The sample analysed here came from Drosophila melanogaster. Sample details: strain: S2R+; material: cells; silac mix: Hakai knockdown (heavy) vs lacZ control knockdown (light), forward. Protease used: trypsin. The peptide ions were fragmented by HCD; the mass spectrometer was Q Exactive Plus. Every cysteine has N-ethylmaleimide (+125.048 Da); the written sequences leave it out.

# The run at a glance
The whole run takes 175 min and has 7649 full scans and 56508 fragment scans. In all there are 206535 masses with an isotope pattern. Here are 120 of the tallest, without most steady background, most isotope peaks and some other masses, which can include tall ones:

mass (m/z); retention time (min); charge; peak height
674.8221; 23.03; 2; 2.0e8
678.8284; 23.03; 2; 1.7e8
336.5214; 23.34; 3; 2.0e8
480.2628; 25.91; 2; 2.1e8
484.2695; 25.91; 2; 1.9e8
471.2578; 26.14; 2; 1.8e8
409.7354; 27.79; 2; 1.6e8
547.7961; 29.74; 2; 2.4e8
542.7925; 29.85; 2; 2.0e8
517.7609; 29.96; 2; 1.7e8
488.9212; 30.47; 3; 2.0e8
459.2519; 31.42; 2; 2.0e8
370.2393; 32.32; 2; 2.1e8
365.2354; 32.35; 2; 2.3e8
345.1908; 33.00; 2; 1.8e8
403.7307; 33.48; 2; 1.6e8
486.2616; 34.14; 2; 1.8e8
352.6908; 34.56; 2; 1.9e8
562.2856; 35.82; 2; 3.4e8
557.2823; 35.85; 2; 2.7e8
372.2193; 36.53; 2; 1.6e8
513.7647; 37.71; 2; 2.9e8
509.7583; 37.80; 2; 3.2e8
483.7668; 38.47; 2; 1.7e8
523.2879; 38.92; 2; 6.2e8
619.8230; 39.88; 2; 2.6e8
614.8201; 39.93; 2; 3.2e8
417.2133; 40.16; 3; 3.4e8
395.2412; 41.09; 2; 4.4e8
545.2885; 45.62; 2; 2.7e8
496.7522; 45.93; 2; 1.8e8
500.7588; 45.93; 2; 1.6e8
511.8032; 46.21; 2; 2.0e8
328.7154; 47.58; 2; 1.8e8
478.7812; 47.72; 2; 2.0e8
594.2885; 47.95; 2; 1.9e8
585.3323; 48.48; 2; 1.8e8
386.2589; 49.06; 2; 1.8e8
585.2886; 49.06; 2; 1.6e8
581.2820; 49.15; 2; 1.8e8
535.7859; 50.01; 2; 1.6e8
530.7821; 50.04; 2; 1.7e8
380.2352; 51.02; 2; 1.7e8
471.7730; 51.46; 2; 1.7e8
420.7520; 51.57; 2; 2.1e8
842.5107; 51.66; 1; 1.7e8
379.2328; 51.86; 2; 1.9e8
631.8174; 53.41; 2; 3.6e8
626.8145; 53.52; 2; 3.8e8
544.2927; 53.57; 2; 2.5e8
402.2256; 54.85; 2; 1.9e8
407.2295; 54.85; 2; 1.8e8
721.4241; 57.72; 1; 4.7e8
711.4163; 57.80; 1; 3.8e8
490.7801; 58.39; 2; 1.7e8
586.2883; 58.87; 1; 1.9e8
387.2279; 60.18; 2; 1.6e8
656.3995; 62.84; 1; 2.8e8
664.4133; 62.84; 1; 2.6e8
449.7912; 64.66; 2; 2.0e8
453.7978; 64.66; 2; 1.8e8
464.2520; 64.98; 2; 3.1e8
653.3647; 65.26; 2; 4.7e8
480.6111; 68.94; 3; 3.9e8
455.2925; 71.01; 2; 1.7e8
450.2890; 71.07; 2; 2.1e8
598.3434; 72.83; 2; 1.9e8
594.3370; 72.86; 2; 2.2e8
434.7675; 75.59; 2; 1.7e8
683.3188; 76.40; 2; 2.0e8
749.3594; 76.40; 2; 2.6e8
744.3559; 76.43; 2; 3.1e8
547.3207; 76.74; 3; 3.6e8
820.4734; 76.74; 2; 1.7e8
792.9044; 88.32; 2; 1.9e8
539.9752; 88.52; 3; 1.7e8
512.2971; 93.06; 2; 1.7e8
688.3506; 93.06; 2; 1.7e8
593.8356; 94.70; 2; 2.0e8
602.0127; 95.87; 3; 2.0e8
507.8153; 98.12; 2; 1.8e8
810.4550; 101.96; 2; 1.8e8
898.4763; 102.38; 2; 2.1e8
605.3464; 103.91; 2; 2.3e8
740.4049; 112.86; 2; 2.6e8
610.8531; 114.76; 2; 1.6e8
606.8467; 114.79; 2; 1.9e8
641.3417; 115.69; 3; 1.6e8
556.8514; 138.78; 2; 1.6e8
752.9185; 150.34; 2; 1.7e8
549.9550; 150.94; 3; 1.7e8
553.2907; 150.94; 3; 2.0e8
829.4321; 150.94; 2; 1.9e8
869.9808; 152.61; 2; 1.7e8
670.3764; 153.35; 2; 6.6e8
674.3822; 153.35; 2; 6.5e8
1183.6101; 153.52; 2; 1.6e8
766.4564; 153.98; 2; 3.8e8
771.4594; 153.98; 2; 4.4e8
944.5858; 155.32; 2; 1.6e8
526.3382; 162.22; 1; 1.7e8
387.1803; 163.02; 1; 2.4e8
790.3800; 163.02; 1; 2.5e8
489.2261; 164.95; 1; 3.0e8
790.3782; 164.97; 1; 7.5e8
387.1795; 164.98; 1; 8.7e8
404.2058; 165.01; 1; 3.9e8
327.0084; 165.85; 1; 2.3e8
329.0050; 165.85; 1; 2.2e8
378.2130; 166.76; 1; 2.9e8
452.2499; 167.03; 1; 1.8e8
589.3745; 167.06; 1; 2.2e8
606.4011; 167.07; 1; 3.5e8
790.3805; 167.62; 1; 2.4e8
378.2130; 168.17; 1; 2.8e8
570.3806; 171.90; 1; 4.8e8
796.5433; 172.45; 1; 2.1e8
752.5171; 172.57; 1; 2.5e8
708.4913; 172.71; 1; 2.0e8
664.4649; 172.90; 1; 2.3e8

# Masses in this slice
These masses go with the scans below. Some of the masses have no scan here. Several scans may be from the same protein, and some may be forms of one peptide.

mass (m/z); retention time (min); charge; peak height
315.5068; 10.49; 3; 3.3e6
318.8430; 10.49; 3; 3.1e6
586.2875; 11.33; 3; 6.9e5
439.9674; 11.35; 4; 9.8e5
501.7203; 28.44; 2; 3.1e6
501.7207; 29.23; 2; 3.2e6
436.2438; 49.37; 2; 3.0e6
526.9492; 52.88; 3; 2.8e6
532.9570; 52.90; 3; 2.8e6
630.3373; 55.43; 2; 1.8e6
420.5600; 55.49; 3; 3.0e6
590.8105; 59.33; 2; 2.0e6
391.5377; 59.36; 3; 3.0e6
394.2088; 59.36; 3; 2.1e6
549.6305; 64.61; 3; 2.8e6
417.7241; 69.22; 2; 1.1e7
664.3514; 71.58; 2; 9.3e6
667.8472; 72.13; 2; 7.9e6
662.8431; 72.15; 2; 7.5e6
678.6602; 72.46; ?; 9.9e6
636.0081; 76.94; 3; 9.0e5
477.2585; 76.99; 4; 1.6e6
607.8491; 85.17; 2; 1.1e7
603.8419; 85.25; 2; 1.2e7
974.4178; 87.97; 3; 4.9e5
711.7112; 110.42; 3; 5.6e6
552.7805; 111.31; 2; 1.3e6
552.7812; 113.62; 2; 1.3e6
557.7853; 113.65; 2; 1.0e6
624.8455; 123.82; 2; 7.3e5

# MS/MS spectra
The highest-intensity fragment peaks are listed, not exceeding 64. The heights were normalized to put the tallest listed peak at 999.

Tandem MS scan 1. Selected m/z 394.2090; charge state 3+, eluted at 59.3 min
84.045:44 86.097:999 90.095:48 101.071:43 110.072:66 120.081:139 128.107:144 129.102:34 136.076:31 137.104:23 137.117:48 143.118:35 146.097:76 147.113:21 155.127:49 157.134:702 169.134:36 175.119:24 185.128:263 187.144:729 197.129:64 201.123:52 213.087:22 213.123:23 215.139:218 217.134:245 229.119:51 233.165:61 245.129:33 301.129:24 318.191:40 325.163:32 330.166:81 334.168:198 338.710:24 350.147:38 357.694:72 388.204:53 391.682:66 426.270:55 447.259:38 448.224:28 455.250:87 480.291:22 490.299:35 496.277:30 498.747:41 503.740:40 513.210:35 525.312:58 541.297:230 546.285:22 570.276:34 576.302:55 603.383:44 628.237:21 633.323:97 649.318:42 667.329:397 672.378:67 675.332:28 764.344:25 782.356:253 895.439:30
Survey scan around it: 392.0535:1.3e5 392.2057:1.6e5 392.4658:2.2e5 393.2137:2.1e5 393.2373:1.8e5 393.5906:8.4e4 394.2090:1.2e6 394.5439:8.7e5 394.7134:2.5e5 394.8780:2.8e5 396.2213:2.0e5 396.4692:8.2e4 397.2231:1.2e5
Peak identities: 155.127 -> y1; 318.191 -> y2; 455.250 -> y3; 570.276 -> y4; 667.329 -> y5; 334.168 -> y5^2; 782.356 -> y6; 391.682 -> y6^2; 895.439 -> y7; 448.224 -> y7^2; 498.747 -> y8^2; 185.128 -> b2; 137.117 -> y1-18; 649.318 -> y5-18; 325.163 -> y5-18^2; 764.344 -> y6-18; 546.285 -> y9-18^2; 496.277 -> b5-18; 157.134 -> a2; 388.204 -> parent-18^3; 187.144 -> internal LT-28; 197.129 -> internal LT-18; 201.123 -> internal LD-28; 213.087 -> internal DP; 215.139 -> internal LT; 229.119 -> internal LD; 301.129 -> internal HY; 330.166 -> internal TLD; 350.147 -> internal PDH; 513.210 -> internal PDHY; 86.097 -> immonium L/I; 110.072 -> immonium H; 136.076 -> immonium Y
Possible identities: {"ALTLDPDHYK(+8.01)": "99%"}
From: Tetratricopeptide repeat protein 2 (Tpr2, Q9V3W1)

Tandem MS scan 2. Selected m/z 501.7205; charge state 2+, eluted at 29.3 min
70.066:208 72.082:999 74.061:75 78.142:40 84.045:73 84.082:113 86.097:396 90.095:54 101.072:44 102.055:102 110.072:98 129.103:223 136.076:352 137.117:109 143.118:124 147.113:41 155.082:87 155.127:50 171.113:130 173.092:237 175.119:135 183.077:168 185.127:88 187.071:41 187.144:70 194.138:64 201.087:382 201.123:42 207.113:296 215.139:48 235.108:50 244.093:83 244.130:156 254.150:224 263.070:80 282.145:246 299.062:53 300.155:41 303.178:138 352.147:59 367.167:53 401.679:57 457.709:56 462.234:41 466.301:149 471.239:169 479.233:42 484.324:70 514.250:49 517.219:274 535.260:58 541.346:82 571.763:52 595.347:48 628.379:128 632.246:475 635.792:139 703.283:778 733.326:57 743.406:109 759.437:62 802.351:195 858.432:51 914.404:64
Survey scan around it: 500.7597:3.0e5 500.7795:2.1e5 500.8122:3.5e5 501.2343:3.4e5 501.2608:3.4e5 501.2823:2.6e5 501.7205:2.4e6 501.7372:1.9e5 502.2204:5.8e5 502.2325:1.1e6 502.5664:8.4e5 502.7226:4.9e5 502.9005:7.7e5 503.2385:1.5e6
Peak identities: 175.119 -> y1; 517.219 -> y3; 632.246 -> y4; 703.283 -> y5; 352.147 -> y5^2; 802.351 -> y6; 401.679 -> y6^2; 201.087 -> b2; 300.155 -> b3; 183.077 -> b2-18; 282.145 -> b3-18; 102.055 -> a1; 173.092 -> a2; 143.118 -> internal AV-28; 171.113 -> internal AV; 187.071 -> internal AD; 72.082 -> immonium V; 84.045 -> immonium E-18
Possible identities: {"EAVADCNR": "99%"}
From: Tetratricopeptide repeat protein 2 (Tpr2, Q9V3W1)

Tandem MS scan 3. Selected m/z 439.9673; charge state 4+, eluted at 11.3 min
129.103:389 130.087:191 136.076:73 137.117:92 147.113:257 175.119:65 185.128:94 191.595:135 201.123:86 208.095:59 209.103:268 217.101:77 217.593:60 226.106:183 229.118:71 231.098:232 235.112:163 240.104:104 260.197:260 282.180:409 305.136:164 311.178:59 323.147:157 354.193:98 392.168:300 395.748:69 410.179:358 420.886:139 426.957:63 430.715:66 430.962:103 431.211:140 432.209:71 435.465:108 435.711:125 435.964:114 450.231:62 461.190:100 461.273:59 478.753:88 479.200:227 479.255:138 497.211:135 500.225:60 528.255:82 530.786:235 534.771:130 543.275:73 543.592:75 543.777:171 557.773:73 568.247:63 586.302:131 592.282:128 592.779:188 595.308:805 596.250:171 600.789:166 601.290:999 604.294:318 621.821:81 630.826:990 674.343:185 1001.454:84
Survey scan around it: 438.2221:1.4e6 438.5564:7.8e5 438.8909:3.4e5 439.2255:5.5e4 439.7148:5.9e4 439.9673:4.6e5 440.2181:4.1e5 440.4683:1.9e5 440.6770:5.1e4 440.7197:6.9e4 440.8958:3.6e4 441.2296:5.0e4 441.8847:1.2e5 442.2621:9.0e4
Peak identities: 147.113 -> y1; 260.197 -> y2; 311.178 -> y7^3; 530.786 -> y8^2; 354.193 -> y8^3; 595.308 -> y9^2; 630.826 -> y10^2; 420.886 -> y10^3; 674.343 -> y11^2; 209.103 -> b2; 323.147 -> b3; 410.179 -> b4; 497.211 -> b5; 568.247 -> b6; 129.103 -> y1-18; 130.087 -> y1-17; 586.302 -> y9-18^2; 621.821 -> y10-18^2; 305.136 -> b3-18; 392.168 -> b4-18; 479.200 -> b5-18; 240.104 -> b5-18^2; 435.465 -> parent-18^4; 435.711 -> parent-17^4; 435.964 -> parent-17^4 13C
Possible identities: {"HANSSAEERKEEELK": "99%"}
From: Tetratricopeptide repeat protein 2 (Tpr2, Q9V3W1)

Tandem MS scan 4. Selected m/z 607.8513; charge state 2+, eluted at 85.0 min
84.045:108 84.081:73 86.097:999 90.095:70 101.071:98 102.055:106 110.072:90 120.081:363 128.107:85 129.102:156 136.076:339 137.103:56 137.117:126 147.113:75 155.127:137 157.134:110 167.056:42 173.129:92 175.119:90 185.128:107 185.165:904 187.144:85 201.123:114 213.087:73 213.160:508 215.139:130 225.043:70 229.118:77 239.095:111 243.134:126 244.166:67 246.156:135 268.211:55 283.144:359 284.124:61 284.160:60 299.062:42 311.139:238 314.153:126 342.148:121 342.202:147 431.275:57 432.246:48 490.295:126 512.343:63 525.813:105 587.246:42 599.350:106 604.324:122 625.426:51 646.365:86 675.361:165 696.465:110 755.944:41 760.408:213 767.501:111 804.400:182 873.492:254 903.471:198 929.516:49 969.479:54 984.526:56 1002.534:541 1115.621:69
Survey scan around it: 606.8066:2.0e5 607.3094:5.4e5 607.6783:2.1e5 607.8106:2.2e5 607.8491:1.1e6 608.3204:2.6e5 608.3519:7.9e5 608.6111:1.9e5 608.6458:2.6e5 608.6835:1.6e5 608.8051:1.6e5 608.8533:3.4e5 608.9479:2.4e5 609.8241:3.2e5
Peak identities: 155.127 -> y1; 268.211 -> y2; 431.275 -> y3; 646.365 -> y5; 760.408 -> y6; 873.492 -> y7; 1002.534 -> y8; 1115.621 -> y9; 213.160 -> b2; 342.202 -> b3; 137.117 -> y1-18; 984.526 -> y8-18; 185.165 -> a2; 215.139 -> internal LE-28; 243.134 -> internal LE; 84.045 -> immonium E-18; 86.097 -> immonium L/I; 101.071 -> immonium Q; 102.055 -> immonium E; 136.076 -> immonium Y
Possible identities: {"VLELNSQYLK(+8.01)": "99%"}
From: Tetratricopeptide repeat protein 2 (Tpr2, Q9V3W1)

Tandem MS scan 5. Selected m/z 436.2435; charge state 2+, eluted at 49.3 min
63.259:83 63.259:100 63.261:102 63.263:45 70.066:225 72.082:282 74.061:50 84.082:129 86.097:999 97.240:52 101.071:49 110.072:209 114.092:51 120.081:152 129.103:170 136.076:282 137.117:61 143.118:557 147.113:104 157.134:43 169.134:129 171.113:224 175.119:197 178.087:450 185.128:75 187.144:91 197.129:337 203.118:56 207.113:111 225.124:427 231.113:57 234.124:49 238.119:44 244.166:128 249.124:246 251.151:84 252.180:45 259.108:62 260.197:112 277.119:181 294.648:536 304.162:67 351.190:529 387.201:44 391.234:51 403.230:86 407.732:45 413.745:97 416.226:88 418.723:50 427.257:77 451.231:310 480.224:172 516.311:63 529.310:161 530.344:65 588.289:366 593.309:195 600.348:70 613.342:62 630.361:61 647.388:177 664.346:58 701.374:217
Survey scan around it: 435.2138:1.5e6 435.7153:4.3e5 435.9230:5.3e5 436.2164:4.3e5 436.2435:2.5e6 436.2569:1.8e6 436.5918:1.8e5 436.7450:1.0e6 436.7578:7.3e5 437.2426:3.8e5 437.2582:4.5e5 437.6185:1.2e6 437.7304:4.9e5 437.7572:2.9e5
Peak identities: 175.119 -> y1; 304.162 -> y2; 451.231 -> y3; 588.289 -> y4; 294.648 -> y4^2; 701.374 -> y5; 351.190 -> y5^2; 407.732 -> y6^2; 171.113 -> b2; 143.118 -> a2; 249.124 -> internal FE-28; 251.151 -> internal LH; 259.108 -> internal FE-18; 277.119 -> internal FE; 86.097 -> immonium L/I; 110.072 -> immonium H; 120.081 -> immonium F
Possible identities: {"GILHFER": "99%"}
From: Tetratricopeptide repeat protein 2 (Tpr2, Q9V3W1)

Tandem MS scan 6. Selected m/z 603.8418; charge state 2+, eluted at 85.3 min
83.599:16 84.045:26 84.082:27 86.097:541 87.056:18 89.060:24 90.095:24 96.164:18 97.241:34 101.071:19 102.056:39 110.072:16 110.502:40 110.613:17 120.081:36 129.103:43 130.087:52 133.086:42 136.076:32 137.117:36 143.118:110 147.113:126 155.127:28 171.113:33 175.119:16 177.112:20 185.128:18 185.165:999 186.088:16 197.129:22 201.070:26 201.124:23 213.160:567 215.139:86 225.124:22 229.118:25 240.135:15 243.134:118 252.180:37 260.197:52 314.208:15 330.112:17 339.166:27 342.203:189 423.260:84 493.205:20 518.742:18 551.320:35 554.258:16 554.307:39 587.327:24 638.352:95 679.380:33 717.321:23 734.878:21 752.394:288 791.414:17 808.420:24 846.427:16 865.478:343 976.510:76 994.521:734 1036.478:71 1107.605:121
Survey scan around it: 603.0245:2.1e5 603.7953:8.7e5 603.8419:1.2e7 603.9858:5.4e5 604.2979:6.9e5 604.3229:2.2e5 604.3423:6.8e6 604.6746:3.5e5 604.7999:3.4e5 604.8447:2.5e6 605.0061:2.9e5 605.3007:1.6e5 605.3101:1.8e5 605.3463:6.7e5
Compared with scan 4, the neutral mass is about 8.02 Da lighter. The peaks in common include that scan's b2 and b3. Moved by the same mass: scan 4's y1 to 147.113, y2 to 260.197, y3 to 423.260, y5 to 638.352, y6 to 752.394.
Peak identities: 147.113 -> y1; 260.197 -> y2; 423.260 -> y3; 551.320 -> y4; 638.352 -> y5; 752.394 -> y6; 865.478 -> y7; 994.521 -> y8; 1107.605 -> y9; 554.307 -> y9^2; 213.160 -> b2; 342.203 -> b3; 129.103 -> y1-18; 130.087 -> y1-17; 976.510 -> y8-18; 185.165 -> a2; 314.208 -> a3; 215.139 -> internal LE-28; 225.124 -> internal LE-18; 243.134 -> internal LE; 493.205 -> internal NSQY; 84.045 -> immonium E-18; 84.082 -> immonium K-17; 86.097 -> immonium L/I; 87.056 -> immonium N; 101.071 -> immonium Q; 102.056 -> immonium E; 136.076 -> immonium Y
Possible identities: {"VLELNSQYLK": "99%"}
From: Tetratricopeptide repeat protein 2 (Tpr2, Q9V3W1)

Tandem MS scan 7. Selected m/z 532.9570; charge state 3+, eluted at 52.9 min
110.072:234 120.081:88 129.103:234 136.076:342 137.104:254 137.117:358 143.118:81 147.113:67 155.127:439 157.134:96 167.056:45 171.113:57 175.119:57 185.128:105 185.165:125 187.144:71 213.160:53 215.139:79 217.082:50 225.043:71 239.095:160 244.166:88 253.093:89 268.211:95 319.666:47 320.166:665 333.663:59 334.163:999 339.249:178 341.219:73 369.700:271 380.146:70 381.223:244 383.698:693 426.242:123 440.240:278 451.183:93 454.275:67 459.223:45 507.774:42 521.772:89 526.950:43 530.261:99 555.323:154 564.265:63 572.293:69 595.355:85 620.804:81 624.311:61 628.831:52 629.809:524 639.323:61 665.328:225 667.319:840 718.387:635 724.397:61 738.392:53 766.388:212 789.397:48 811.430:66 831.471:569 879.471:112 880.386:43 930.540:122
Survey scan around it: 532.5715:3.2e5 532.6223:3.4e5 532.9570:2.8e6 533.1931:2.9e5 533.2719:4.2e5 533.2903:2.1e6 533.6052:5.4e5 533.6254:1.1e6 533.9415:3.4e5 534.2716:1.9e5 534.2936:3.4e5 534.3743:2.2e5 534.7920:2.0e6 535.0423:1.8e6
Peak identities: 155.127 -> y1; 268.211 -> y2; 339.249 -> y3; 454.275 -> y4; 555.323 -> y5; 718.387 -> y6; 831.471 -> y7; 930.540 -> y8; 459.223 -> b3; 530.261 -> b4; 667.319 -> b5; 334.163 -> b5^2; 766.388 -> b6; 383.698 -> b6^2; 879.471 -> b7; 440.240 -> b7^2; 521.772 -> b8^2; 572.293 -> b9^2; 629.809 -> b10^2; 665.328 -> b11^2; 137.117 -> y1-18; 620.804 -> b10-18^2; 639.323 -> a5; 738.392 -> a6; 526.950 -> parent-18^3; 157.134 -> internal AL-28; 185.128 -> internal AL; 185.165 -> internal VI-28; 213.160 -> internal VI; 217.082 -> internal TD; 380.146 -> internal YTD; 451.183 -> internal YTDA; 110.072 -> immonium H; 136.076 -> immonium Y
Possible identities: {"YR(+10.01)EAHVIYTDALK(+8.01)": "99%"}
From: Tetratricopeptide repeat protein 2 (Tpr2, Q9V3W1)

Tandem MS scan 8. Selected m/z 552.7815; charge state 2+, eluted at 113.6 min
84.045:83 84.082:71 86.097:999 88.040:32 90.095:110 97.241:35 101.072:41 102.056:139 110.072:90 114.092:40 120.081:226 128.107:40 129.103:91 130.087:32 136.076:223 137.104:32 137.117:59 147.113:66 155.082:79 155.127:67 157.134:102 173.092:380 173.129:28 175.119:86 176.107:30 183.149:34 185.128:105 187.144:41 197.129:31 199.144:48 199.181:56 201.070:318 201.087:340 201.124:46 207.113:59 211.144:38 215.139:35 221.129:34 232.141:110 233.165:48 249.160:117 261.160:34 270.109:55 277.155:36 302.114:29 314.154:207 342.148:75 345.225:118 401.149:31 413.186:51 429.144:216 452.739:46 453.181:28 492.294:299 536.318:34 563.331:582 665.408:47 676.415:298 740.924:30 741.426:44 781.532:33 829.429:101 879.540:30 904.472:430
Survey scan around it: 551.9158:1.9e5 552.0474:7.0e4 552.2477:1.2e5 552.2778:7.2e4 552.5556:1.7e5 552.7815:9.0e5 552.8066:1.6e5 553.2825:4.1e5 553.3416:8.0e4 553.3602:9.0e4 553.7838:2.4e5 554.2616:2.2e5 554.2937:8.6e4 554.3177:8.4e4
Peak identities: 175.119 -> y1; 232.141 -> y2; 345.225 -> y3; 492.294 -> y4; 563.331 -> y5; 676.415 -> y6; 904.472 -> y7; 452.739 -> y7^2; 201.087 -> b2; 429.144 -> b3; 173.092 -> a2; 401.149 -> a3; 157.134 -> internal LA-28; 185.128 -> internal LA; 233.165 -> internal FL-28; 261.160 -> internal FL; 314.154 -> internal CL-28; 342.148 -> internal CL; 413.186 -> internal CLA; 84.045 -> immonium E-18; 86.097 -> immonium L/I; 102.056 -> immonium E; 120.081 -> immonium F
Possible identities: {"AECLAFLGR": "99%"}
From: Tetratricopeptide repeat protein 2 (Tpr2, Q9V3W1)

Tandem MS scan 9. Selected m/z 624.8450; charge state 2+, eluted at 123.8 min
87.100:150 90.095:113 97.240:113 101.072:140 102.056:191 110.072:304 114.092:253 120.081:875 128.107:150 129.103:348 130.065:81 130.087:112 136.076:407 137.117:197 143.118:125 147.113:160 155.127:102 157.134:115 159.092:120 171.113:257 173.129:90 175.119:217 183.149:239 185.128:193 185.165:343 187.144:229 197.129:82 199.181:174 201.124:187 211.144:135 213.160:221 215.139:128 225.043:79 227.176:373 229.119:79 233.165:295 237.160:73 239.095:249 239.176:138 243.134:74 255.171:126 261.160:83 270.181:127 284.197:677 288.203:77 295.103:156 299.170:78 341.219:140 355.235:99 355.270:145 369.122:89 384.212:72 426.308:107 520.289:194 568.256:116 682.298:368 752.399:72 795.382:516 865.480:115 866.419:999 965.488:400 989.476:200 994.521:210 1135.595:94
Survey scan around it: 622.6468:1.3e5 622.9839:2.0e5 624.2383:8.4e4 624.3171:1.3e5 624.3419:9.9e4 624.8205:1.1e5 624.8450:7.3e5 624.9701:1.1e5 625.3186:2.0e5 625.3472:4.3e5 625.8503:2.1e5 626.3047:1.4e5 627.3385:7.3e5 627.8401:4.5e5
Relative to scan 6, this peptide measures about 42.01 Da heavier. Shared peaks include that scan's y1, y6, y7 and y8. Moved by the same mass: that scan's b2 to 255.171, b3 to 384.212.
Peak identities: 147.113 -> y1; 752.399 -> y6; 865.480 -> y7; 994.521 -> y8; 255.171 -> b2; 384.212 -> b3; 129.103 -> y1-18; 130.087 -> y1-17; 237.160 -> b2-18; 114.092 -> a1; 227.176 -> a2; 101.072 -> immonium Q; 102.056 -> immonium E; 136.076 -> immonium Y
Possible identities: {"(+42.01)-VLELNSQYLK": "65%", "other": "35%"}
From: Tetratricopeptide repeat protein 2 (Tpr2, Q9V3W1), if the peptide is right

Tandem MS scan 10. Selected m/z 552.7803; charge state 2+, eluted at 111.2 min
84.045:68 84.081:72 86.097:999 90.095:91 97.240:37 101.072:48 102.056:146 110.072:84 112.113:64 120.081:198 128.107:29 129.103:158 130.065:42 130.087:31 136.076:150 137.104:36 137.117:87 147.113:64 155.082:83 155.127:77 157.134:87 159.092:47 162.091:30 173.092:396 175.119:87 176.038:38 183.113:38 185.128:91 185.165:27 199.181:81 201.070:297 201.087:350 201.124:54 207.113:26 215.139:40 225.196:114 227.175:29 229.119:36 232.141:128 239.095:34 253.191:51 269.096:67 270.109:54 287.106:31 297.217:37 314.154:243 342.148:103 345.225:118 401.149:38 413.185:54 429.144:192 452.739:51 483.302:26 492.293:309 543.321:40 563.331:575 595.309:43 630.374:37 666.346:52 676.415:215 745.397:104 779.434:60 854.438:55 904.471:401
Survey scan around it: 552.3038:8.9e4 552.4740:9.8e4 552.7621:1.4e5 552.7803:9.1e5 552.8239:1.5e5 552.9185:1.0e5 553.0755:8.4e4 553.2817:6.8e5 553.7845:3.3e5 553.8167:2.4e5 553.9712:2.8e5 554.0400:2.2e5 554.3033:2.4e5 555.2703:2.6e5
The same precursor as scan 8, but 2 min earlier. Recurring here: scan 8's y1, y2, y3, y4, y5, y6, y7 and y7^2.
Peak identities: 175.119 -> y1; 232.141 -> y2; 345.225 -> y3; 492.293 -> y4; 563.331 -> y5; 676.415 -> y6; 904.471 -> y7; 452.739 -> y7^2; 201.087 -> b2; 429.144 -> b3; 173.092 -> a2; 401.149 -> a3; 157.134 -> internal LA-28; 185.128 -> internal LA; 314.154 -> internal CL-28; 342.148 -> internal CL; 413.185 -> internal CLA; 84.045 -> immonium E-18; 86.097 -> immonium L/I; 102.056 -> immonium E; 120.081 -> immonium F
Possible identities: {"AECLAFLGR": "99%"}
From: Tetratricopeptide repeat protein 2 (Tpr2, Q9V3W1)

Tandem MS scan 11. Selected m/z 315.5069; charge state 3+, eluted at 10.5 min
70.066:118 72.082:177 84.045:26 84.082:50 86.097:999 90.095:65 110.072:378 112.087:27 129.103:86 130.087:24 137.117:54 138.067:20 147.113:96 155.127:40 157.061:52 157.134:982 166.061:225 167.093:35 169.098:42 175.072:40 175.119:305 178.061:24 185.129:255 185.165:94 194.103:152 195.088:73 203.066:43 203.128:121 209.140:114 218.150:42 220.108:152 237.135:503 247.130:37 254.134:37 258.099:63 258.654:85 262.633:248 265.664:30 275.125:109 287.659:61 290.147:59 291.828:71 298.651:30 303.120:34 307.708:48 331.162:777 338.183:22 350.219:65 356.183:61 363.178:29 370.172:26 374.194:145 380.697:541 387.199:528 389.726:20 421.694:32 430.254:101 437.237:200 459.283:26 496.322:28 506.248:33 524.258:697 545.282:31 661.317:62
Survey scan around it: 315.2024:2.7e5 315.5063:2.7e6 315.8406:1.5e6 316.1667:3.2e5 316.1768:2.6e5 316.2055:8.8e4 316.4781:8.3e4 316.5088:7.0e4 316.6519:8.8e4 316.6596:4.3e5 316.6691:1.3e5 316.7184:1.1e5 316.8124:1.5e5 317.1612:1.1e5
Peak identities: 175.119 -> y1; 290.147 -> y2; 387.199 -> y3; 194.103 -> y3^2; 524.258 -> y4; 262.633 -> y4^2; 661.317 -> y5; 331.162 -> y5^2; 380.697 -> y6^2; 254.134 -> y6^3; 437.237 -> y7^2; 291.828 -> y7^3; 185.129 -> b2; 370.172 -> y3-17; 506.248 -> y4-18; 157.134 -> a2; 209.140 -> internal VH-28; 237.135 -> internal VH; 247.130 -> internal HH-28; 275.125 -> internal HH; 350.219 -> internal LVH; 374.194 -> internal VHH; 70.066 -> immonium P; 72.082 -> immonium V; 86.097 -> immonium L/I; 110.072 -> immonium H; 112.087 -> immonium R-17
Possible identities: {"ALVHHPDR": "99%"}
From: Tetratricopeptide repeat protein 2 (Tpr2, Q9V3W1)

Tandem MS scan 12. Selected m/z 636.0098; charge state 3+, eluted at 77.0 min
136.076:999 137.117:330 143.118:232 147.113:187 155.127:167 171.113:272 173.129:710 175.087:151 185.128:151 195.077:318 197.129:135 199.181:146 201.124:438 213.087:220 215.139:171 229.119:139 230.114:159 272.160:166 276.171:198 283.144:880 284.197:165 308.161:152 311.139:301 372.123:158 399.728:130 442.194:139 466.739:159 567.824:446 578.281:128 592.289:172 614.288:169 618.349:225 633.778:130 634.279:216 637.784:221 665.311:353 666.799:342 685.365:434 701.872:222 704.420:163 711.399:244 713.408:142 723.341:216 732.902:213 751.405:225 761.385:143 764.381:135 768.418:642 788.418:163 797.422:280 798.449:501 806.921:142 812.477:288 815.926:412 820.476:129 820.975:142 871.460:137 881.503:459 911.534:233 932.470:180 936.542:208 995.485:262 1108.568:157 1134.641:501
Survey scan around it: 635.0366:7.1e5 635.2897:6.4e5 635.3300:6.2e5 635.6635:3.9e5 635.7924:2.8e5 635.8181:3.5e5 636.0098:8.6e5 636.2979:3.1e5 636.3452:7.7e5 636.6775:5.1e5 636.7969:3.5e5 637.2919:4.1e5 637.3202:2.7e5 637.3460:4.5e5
Peak identities: 147.113 -> y1; 685.365 -> y6; 798.449 -> y7; 399.728 -> y7^2; 911.534 -> y8; 701.872 -> y13^2; 751.405 -> y14^2; 815.926 -> y15^2; 276.171 -> b2; 761.385 -> b7; 995.485 -> b9; 1108.568 -> b10; 806.921 -> y15-18^2; 136.076 -> immonium Y
Possible identities: {"FKEVGEAYAILSDAHKK": "99%"}
From: Tetratricopeptide repeat protein 2 (Tpr2, Q9V3W1)

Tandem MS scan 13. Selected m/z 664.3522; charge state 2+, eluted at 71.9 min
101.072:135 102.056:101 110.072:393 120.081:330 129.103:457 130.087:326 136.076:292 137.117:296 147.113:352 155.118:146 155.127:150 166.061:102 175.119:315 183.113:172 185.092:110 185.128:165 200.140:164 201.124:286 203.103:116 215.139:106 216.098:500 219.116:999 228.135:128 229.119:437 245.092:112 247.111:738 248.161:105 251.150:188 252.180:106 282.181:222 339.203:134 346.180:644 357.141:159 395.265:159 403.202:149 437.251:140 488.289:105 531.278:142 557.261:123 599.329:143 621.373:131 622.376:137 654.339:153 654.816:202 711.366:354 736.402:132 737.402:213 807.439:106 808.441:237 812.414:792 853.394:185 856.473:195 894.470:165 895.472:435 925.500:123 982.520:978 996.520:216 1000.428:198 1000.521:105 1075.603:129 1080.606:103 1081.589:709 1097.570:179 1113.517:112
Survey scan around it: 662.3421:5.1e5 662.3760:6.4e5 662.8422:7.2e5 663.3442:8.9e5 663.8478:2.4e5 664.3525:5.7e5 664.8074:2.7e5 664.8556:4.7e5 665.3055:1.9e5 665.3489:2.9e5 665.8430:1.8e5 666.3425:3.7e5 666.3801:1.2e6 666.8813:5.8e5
Peak identities: 175.119 -> y1; 437.251 -> y3; 621.373 -> y5; 736.402 -> y6; 807.439 -> y7; 894.470 -> y8; 229.119 -> b2; 201.124 -> a2; 136.076 -> immonium Y; 622.376 -> y5 13C; 737.402 -> y6 13C; 808.441 -> y7 13C; 895.472 -> y8 13C
Possible identities: {"LDTTSADAIYVR with an M+3 precursor": "85%", "other": "15%"}
From: Tetratricopeptide repeat protein 2 (Tpr2, Q9V3W1)

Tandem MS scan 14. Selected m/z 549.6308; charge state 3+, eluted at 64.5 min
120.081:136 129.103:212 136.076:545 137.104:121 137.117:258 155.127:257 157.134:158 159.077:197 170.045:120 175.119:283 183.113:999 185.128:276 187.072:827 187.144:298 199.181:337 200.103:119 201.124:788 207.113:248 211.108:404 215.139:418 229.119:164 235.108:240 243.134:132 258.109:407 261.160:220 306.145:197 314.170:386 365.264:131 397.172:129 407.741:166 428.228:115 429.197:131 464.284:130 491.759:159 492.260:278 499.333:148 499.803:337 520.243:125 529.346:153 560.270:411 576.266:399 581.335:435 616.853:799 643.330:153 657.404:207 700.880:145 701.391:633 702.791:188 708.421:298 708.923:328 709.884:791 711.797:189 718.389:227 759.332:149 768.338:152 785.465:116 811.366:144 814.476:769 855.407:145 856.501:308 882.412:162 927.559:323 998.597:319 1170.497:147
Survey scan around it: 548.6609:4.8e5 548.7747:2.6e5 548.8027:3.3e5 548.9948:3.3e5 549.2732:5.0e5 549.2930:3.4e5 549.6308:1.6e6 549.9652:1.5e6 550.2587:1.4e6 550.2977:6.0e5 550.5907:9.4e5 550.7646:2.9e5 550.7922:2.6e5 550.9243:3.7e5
Peak identities: 155.127 -> y1; 499.333 -> y4; 701.391 -> y6; 814.476 -> y7; 407.741 -> y7^2; 927.559 -> y8; 464.284 -> y8^2; 998.597 -> y9; 499.803 -> y9^2; 581.335 -> y10^2; 616.853 -> y11^2; 709.884 -> y13^2; 229.119 -> b2; 137.117 -> y1-18; 700.880 -> y13-18^2; 211.108 -> b2-18; 397.172 -> b4-18; 201.124 -> a2; 258.109 -> internal GEA; 306.145 -> internal AYA; 136.076 -> immonium Y
Possible identities: {"EVGEAYAILSDAHK(+8.01)K(+8.01)": "99%"}
From: Tetratricopeptide repeat protein 2 (Tpr2, Q9V3W1)

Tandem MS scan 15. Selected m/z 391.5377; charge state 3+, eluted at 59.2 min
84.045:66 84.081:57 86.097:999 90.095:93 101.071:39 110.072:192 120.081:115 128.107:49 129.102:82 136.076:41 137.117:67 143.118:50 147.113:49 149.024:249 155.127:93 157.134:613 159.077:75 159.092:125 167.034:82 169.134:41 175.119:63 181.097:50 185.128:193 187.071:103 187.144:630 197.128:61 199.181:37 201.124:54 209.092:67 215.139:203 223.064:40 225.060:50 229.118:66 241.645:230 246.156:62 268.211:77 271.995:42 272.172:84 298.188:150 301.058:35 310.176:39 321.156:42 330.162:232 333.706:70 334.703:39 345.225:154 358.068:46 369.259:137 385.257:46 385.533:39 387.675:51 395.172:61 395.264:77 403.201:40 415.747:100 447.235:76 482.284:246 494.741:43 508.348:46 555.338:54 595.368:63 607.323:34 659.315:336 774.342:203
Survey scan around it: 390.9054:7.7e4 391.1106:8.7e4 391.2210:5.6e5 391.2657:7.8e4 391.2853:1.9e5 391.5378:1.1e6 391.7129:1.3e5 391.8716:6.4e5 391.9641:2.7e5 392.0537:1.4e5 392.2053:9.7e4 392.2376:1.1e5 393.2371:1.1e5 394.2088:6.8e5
Compared with scan 1, this peptide measures about 8.01 Da lighter. The peaks in common include scan 1's b2. Moved by the same mass, divided by the ion's charge: that scan's y1 to 147.113, y2 to 310.176, y3 to 447.235, y5 to 659.315, y5^2 to 330.162.
Peak identities: 147.113 -> y1; 310.176 -> y2; 447.235 -> y3; 659.315 -> y5; 330.162 -> y5^2; 774.342 -> y6; 387.675 -> y6^2; 494.741 -> y8^2; 185.128 -> b2; 129.102 -> y1-18; 321.156 -> y5-18^2; 157.134 -> a2; 385.533 -> parent-18^3; 187.144 -> internal LT-28; 197.128 -> internal LT-18; 201.124 -> internal LD-28; 215.139 -> internal LT; 229.118 -> internal LD; 84.081 -> immonium K-17; 86.097 -> immonium L/I; 110.072 -> immonium H; 136.076 -> immonium Y
Possible identities: {"ALTLDPDHYK": "99%"}
From: Tetratricopeptide repeat protein 2 (Tpr2, Q9V3W1)

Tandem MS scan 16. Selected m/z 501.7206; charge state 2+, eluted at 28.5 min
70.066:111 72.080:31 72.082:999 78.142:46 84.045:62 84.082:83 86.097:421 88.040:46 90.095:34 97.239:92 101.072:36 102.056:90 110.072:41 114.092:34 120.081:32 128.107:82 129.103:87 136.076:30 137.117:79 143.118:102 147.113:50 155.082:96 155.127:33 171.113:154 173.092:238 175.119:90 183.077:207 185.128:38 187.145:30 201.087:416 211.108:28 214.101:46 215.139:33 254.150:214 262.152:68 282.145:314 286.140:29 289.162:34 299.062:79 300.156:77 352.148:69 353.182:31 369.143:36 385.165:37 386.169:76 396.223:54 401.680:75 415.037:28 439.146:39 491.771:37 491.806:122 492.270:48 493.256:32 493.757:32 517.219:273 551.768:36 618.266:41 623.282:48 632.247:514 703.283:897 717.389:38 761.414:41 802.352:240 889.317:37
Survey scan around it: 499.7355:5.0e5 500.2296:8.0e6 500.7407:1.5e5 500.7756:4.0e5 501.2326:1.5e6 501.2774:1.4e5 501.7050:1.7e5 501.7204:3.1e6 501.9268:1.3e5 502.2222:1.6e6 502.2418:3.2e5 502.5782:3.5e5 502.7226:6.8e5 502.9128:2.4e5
Same precursor as scan 2. Recurring here: scan 2's b3, y1, y3, y4, y5, y5^2, y6 and y6^2.
Peak identities: 175.119 -> y1; 289.162 -> y2; 517.219 -> y3; 632.247 -> y4; 703.283 -> y5; 352.148 -> y5^2; 802.352 -> y6; 401.680 -> y6^2; 201.087 -> b2; 300.156 -> b3; 183.077 -> b2-18; 282.145 -> b3-18; 353.182 -> b4-18; 102.056 -> a1; 173.092 -> a2; 143.118 -> internal AV-28; 171.113 -> internal AV; 286.140 -> internal VAD; 72.082 -> immonium V; 84.045 -> immonium E-18; 88.040 -> immonium D
Possible identities: {"EAVADCNR": "99%"}
From: Tetratricopeptide repeat protein 2 (Tpr2, Q9V3W1)

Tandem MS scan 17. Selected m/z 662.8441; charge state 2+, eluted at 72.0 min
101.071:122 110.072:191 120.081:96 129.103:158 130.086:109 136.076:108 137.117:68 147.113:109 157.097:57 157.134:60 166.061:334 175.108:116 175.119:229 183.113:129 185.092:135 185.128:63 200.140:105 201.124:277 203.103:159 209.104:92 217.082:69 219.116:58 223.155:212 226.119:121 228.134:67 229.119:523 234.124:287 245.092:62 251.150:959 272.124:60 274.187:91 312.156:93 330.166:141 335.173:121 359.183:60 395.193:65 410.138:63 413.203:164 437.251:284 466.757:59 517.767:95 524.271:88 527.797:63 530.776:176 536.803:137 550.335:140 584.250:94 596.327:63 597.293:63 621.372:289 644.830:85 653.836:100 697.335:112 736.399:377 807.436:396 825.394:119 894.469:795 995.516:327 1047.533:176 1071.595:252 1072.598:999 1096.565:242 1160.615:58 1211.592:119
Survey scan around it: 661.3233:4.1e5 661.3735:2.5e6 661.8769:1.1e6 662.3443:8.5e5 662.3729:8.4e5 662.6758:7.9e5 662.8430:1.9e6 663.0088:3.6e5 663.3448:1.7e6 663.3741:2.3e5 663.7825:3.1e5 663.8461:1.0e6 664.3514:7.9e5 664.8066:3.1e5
Peak identities: 175.119 -> y1; 274.187 -> y2; 437.251 -> y3; 550.335 -> y4; 621.372 -> y5; 736.399 -> y6; 807.436 -> y7; 894.469 -> y8; 995.516 -> y9; 1096.565 -> y10; 1211.592 -> y11; 229.119 -> b2; 330.166 -> b3; 597.293 -> y11-18^2; 312.156 -> b3-18; 413.203 -> b4-18; 201.124 -> a2; 653.836 -> parent-18^2; 157.134 -> internal AI-28; 175.108 -> internal TT-28; 185.092 -> internal TT-18; 185.128 -> internal AI; 203.103 -> internal TT; 217.082 -> internal DT; 136.076 -> immonium Y
Possible identities: {"LDTTSADAIYVR": "99%"}
From: Tetratricopeptide repeat protein 2 (Tpr2, Q9V3W1)

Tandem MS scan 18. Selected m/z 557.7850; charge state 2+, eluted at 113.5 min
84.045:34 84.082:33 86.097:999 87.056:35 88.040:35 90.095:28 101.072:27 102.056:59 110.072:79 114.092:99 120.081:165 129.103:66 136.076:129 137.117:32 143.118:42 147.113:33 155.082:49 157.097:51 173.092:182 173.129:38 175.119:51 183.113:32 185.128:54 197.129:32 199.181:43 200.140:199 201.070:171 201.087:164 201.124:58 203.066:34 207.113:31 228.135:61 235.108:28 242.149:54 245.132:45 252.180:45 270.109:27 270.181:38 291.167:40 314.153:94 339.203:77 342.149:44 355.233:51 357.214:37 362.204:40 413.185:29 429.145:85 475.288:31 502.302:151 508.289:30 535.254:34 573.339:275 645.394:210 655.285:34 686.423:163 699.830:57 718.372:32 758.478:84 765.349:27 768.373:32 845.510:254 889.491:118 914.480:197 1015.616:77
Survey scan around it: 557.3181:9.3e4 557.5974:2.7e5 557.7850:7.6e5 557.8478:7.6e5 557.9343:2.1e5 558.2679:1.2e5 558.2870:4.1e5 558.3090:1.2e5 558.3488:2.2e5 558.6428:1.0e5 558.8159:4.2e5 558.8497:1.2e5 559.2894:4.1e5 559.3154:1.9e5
Against scan 8, this peptide measures about 10.01 Da heavier. The peaks in common include that scan's b2 and b3. Shifted by that mass: scan 8's y1 to 185.128, y2 to 242.149, y3 to 355.233, y4 to 502.302, y5 to 573.339.
Peak identities: 185.128 -> y1; 242.149 -> y2; 355.233 -> y3; 502.302 -> y4; 573.339 -> y5; 686.423 -> y6; 914.480 -> y7; 201.087 -> b2; 429.145 -> b3; 173.092 -> a2; 314.153 -> internal CL-28; 342.149 -> internal CL; 413.185 -> internal CLA; 84.045 -> immonium E-18; 86.097 -> immonium L/I; 102.056 -> immonium E; 120.081 -> immonium F
Possible identities: {"AECLAFLGR(+10.01)": "99%"}
From: Tetratricopeptide repeat protein 2 (Tpr2, Q9V3W1)

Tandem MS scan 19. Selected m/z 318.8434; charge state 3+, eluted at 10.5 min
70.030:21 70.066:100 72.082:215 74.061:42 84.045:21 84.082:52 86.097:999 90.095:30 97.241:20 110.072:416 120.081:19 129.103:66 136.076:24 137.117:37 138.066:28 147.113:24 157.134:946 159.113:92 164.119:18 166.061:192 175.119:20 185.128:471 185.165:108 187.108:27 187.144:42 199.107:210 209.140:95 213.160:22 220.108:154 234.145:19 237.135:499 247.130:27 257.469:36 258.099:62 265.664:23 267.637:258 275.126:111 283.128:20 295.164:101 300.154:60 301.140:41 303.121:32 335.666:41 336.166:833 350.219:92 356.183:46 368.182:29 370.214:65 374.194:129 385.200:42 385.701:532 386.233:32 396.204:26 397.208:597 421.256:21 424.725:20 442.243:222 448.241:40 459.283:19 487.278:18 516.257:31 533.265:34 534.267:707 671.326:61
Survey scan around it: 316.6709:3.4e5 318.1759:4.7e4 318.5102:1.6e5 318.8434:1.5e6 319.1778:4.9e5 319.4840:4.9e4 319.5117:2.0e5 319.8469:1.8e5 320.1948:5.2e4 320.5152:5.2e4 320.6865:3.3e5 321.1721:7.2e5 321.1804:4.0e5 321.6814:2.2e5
Compared with scan 11, this peptide measures about 10.01 Da heavier. The peaks in common include scan 11's b2. Moved by the same mass, divided by the ion's charge: scan 11's y2 to 300.154, y3 to 397.208, y3^2 to 199.107, y4 to 534.267, y4^2 to 267.637.
Peak identities: 300.154 -> y2; 397.208 -> y3; 199.107 -> y3^2; 534.267 -> y4; 267.637 -> y4^2; 671.326 -> y5; 336.166 -> y5^2; 257.469 -> y6^3; 442.243 -> y7^2; 295.164 -> y7^3; 185.128 -> b2; 421.256 -> b4; 385.701 -> b7^2; 283.128 -> y2-17; 516.257 -> y4-18; 157.134 -> a2; 185.165 -> internal LV-28; 209.140 -> internal VH-28; 213.160 -> internal LV; 237.135 -> internal VH; 247.130 -> internal HH-28; 275.126 -> internal HH; 350.219 -> internal LVH; 374.194 -> internal VHH; 487.278 -> internal LVHH; 70.066 -> immonium P; 72.082 -> immonium V; 86.097 -> immonium L/I; 110.072 -> immonium H
Possible identities: {"ALVHHPDR(+10.01)": "99%"}
From: Tetratricopeptide repeat protein 2 (Tpr2, Q9V3W1)

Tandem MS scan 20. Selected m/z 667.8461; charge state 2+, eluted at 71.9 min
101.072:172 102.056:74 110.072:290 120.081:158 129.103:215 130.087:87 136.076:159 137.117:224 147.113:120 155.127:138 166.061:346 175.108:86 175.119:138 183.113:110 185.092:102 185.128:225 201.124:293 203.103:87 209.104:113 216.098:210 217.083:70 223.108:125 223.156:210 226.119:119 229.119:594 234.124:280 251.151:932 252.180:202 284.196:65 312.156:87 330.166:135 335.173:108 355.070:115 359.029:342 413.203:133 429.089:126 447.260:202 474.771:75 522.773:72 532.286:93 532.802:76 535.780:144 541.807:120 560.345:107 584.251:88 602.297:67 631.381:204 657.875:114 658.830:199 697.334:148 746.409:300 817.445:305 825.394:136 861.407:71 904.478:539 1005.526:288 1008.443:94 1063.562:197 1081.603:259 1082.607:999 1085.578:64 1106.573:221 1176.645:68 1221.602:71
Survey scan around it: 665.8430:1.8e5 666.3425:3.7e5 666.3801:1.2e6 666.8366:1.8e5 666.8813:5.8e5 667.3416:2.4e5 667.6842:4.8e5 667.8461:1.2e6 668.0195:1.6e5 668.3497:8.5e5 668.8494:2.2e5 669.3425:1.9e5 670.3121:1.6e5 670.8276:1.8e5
Against scan 17, the neutral mass is about 10.00 Da heavier. The peaks in common include scan 17's b2 and b3. Shifted by that mass: scan 17's y1 to 185.128, y2 to 284.196, y3 to 447.260, y4 to 560.345, y5 to 631.381.
Peak identities: 185.128 -> y1; 284.196 -> y2; 447.260 -> y3; 560.345 -> y4; 631.381 -> y5; 746.409 -> y6; 817.445 -> y7; 904.478 -> y8; 1005.526 -> y9; 1106.573 -> y10; 1221.602 -> y11; 229.119 -> b2; 330.166 -> b3; 602.297 -> y11-18^2; 312.156 -> b3-18; 413.203 -> b4-18; 201.124 -> a2; 136.076 -> immonium Y
Possible identities: {"LDTTSADAIYVR(+10.01)": "99%"}
From: Tetratricopeptide repeat protein 2 (Tpr2, Q9V3W1)

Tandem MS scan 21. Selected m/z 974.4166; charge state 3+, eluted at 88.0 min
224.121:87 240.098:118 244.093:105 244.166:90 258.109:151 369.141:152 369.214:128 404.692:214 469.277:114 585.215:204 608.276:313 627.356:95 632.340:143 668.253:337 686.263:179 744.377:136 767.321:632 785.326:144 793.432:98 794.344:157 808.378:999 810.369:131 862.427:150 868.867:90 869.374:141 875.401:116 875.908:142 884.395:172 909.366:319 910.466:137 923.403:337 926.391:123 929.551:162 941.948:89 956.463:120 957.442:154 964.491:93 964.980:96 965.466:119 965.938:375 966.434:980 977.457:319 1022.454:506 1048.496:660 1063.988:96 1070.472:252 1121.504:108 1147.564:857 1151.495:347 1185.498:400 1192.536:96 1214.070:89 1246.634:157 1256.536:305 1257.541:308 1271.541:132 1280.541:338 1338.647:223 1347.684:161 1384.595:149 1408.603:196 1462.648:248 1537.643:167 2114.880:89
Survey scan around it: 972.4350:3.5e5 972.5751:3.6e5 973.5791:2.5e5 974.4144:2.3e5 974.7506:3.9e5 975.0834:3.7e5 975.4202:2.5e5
Peak identities: 808.378 -> y6; 404.692 -> y6^2; 923.403 -> y7; 1070.472 -> y8; 1185.498 -> y9; 1256.536 -> y10; 1384.595 -> y11; 794.344 -> b7; 909.366 -> b8; 1022.454 -> b9; 1151.495 -> b10; 1280.541 -> b11; 1408.603 -> b12; 1537.643 -> b13; 868.867 -> b15^2; 926.391 -> b16^2; 744.377 -> y6-64; 1121.504 -> y9-64; 1192.536 -> y10-64; 869.374 -> b15^2 13C; 1257.541 -> y10 13C
Possible identities: {"SRYDSGQDIEEQEQADFDPNQM(+15.99)FR": "99%"}
From: Tetratricopeptide repeat protein 2 (Tpr2, Q9V3W1)

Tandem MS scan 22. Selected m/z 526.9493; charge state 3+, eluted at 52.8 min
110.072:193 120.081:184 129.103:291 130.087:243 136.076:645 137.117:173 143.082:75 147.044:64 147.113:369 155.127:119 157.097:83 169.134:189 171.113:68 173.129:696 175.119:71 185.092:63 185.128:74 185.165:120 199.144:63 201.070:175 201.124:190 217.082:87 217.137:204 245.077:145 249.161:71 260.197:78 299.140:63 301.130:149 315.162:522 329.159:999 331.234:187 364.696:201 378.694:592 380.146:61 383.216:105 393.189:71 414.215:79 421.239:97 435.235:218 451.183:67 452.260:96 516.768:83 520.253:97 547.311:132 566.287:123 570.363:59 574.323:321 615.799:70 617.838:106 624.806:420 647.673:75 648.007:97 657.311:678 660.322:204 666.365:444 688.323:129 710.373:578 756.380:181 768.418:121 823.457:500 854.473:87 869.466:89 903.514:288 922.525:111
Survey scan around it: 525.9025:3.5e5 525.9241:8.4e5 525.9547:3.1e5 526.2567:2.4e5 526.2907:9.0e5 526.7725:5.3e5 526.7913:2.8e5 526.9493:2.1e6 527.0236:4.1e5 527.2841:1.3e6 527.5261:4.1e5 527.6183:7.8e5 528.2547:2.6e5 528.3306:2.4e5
Peak identities: 147.113 -> y1; 260.197 -> y2; 331.234 -> y3; 547.311 -> y5; 710.373 -> y6; 823.457 -> y7; 922.525 -> y8; 520.253 -> b4; 657.311 -> b5; 329.159 -> b5^2; 756.380 -> b6; 378.694 -> b6^2; 869.466 -> b7; 435.235 -> b7^2; 516.768 -> b8^2; 624.806 -> b10^2; 660.322 -> b11^2; 129.103 -> y1-18; 130.087 -> y1-17; 615.799 -> b10-18^2; 185.128 -> internal AL; 217.082 -> internal TD; 380.146 -> internal YTD; 451.183 -> internal YTDA; 110.072 -> immonium H; 136.076 -> immonium Y
Possible identities: {"YREAHVIYTDALK": "99%"}
From: Tetratricopeptide repeat protein 2 (Tpr2, Q9V3W1)

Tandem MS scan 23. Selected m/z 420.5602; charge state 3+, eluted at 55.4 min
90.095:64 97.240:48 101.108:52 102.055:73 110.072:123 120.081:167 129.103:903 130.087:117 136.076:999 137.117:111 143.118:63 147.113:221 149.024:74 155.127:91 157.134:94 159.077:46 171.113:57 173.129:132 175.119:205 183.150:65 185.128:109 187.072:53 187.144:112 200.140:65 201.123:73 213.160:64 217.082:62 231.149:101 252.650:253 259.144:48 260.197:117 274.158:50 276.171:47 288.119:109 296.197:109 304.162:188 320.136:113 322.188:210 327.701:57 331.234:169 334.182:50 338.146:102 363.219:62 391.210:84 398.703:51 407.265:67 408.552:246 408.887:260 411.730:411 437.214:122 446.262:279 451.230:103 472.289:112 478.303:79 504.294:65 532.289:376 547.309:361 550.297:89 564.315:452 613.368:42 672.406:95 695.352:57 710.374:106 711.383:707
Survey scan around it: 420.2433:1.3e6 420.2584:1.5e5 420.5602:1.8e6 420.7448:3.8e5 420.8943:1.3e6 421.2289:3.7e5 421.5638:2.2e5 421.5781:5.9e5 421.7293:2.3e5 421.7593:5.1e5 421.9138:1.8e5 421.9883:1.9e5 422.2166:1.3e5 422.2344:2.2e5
Against scan 22, the neutral mass is about 319.17 Da lighter. Recurring here: scan 22's y1, y2, y3, y5 and y6. Shifted by that mass: scan 22's b5 to 338.146 (b3 here), b6 to 437.214 (b4 here), b7 to 550.297 (b5 here).
Peak identities: 147.113 -> y1; 260.197 -> y2; 331.234 -> y3; 446.262 -> y4; 547.309 -> y5; 274.158 -> y5^2; 710.374 -> y6; 338.146 -> b3; 437.214 -> b4; 550.297 -> b5; 129.103 -> y1-18; 130.087 -> y1-17; 320.136 -> b3-18; 532.289 -> b5-18; 695.352 -> b6-18; 398.703 -> b7-18^2; 102.055 -> a1; 288.119 -> internal TDA; 101.108 -> immonium K; 110.072 -> immonium H; 136.076 -> immonium Y
Possible identities: {"EAHVIYTDALK": "99%"}
From: Tetratricopeptide repeat protein 2 (Tpr2, Q9V3W1)

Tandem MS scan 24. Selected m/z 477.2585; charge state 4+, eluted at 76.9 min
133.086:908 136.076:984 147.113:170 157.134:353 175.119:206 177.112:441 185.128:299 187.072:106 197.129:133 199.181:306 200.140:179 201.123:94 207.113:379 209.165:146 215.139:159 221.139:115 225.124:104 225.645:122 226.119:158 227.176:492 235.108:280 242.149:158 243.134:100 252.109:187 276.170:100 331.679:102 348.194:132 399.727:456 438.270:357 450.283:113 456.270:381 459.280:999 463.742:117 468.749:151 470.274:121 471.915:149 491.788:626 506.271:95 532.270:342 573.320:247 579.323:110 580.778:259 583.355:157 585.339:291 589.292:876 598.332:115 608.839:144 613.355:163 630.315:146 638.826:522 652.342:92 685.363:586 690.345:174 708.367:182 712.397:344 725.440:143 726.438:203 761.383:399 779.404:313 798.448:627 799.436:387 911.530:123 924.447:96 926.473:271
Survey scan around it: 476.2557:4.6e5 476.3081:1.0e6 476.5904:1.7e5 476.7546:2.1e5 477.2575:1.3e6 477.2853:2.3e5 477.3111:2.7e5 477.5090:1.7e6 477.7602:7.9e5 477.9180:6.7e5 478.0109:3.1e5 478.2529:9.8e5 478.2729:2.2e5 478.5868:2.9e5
Same neutral mass as scan 12, at another charge and at about the same time. Shared peaks include that scan's b2, b7, y1, y6, y7, y7^2 and y8.
Peak identities: 147.113 -> y1; 598.332 -> y5; 685.363 -> y6; 798.448 -> y7; 399.727 -> y7^2; 911.530 -> y8; 456.270 -> y8^2; 491.788 -> y9^2; 573.320 -> y10^2; 608.839 -> y11^2; 276.170 -> b2; 690.345 -> b6; 761.383 -> b7; 924.447 -> b8; 348.194 -> internal YAI; 136.076 -> immonium Y
Possible identities: {"FKEVGEAYAILSDAHKK": "99%"}
From: Tetratricopeptide repeat protein 2 (Tpr2, Q9V3W1)

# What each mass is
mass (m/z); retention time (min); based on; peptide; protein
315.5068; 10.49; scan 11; ALVHHPDR; Tpr2
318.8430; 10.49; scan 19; ALVHHPDR(+10.01); Tpr2
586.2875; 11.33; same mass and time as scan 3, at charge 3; HANSSAEERKEEELK; Tpr2
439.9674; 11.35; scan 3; HANSSAEERKEEELK; Tpr2
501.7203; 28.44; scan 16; EAVADCNR; Tpr2
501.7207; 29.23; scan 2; EAVADCNR; Tpr2
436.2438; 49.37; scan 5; GILHFER; Tpr2
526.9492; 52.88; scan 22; YREAHVIYTDALK; Tpr2
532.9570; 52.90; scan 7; YR(+10.01)EAHVIYTDALK(+8.01); Tpr2
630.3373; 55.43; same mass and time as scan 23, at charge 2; EAHVIYTDALK; Tpr2
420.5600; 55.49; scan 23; EAHVIYTDALK; Tpr2
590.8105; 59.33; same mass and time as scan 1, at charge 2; ALTLDPDHYK(+8.01); Tpr2
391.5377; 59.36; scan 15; ALTLDPDHYK; Tpr2
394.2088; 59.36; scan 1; ALTLDPDHYK(+8.01); Tpr2
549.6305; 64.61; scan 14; EVGEAYAILSDAHK(+8.01)K(+8.01); Tpr2
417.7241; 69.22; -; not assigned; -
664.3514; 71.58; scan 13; LDTTSADAIYVR with an M+3 precursor; Tpr2
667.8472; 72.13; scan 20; LDTTSADAIYVR(+10.01); Tpr2
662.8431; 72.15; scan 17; LDTTSADAIYVR; Tpr2
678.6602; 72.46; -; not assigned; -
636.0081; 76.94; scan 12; FKEVGEAYAILSDAHKK; Tpr2
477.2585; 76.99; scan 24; FKEVGEAYAILSDAHKK; Tpr2
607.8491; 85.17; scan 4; VLELNSQYLK(+8.01); Tpr2
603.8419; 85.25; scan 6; VLELNSQYLK; Tpr2
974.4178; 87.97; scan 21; SRYDSGQDIEEQEQADFDPNQM(+15.99)FR; Tpr2
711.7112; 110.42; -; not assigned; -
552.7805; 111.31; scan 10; AECLAFLGR; Tpr2
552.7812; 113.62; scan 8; AECLAFLGR; Tpr2
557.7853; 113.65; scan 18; AECLAFLGR(+10.01); Tpr2
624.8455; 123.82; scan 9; (+42.01)-VLELNSQYLK (uncertain); Tpr2, if the peptide is right

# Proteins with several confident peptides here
- Scans 1, 2, 3, 4, 5, 6, 7, 8, 10, 11, 12, 13, 14, 15, 16, 17, 18, 19, 20, 21, 22, 23 and 24: 13 peptides of Tetratricopeptide repeat protein 2 (Tpr2, Q9V3W1). These scans cover residues 204-212, 226-237, 250-266, 293-305, 333-350 and 426-489 of its 508 residues. Scan 9 may belong here too.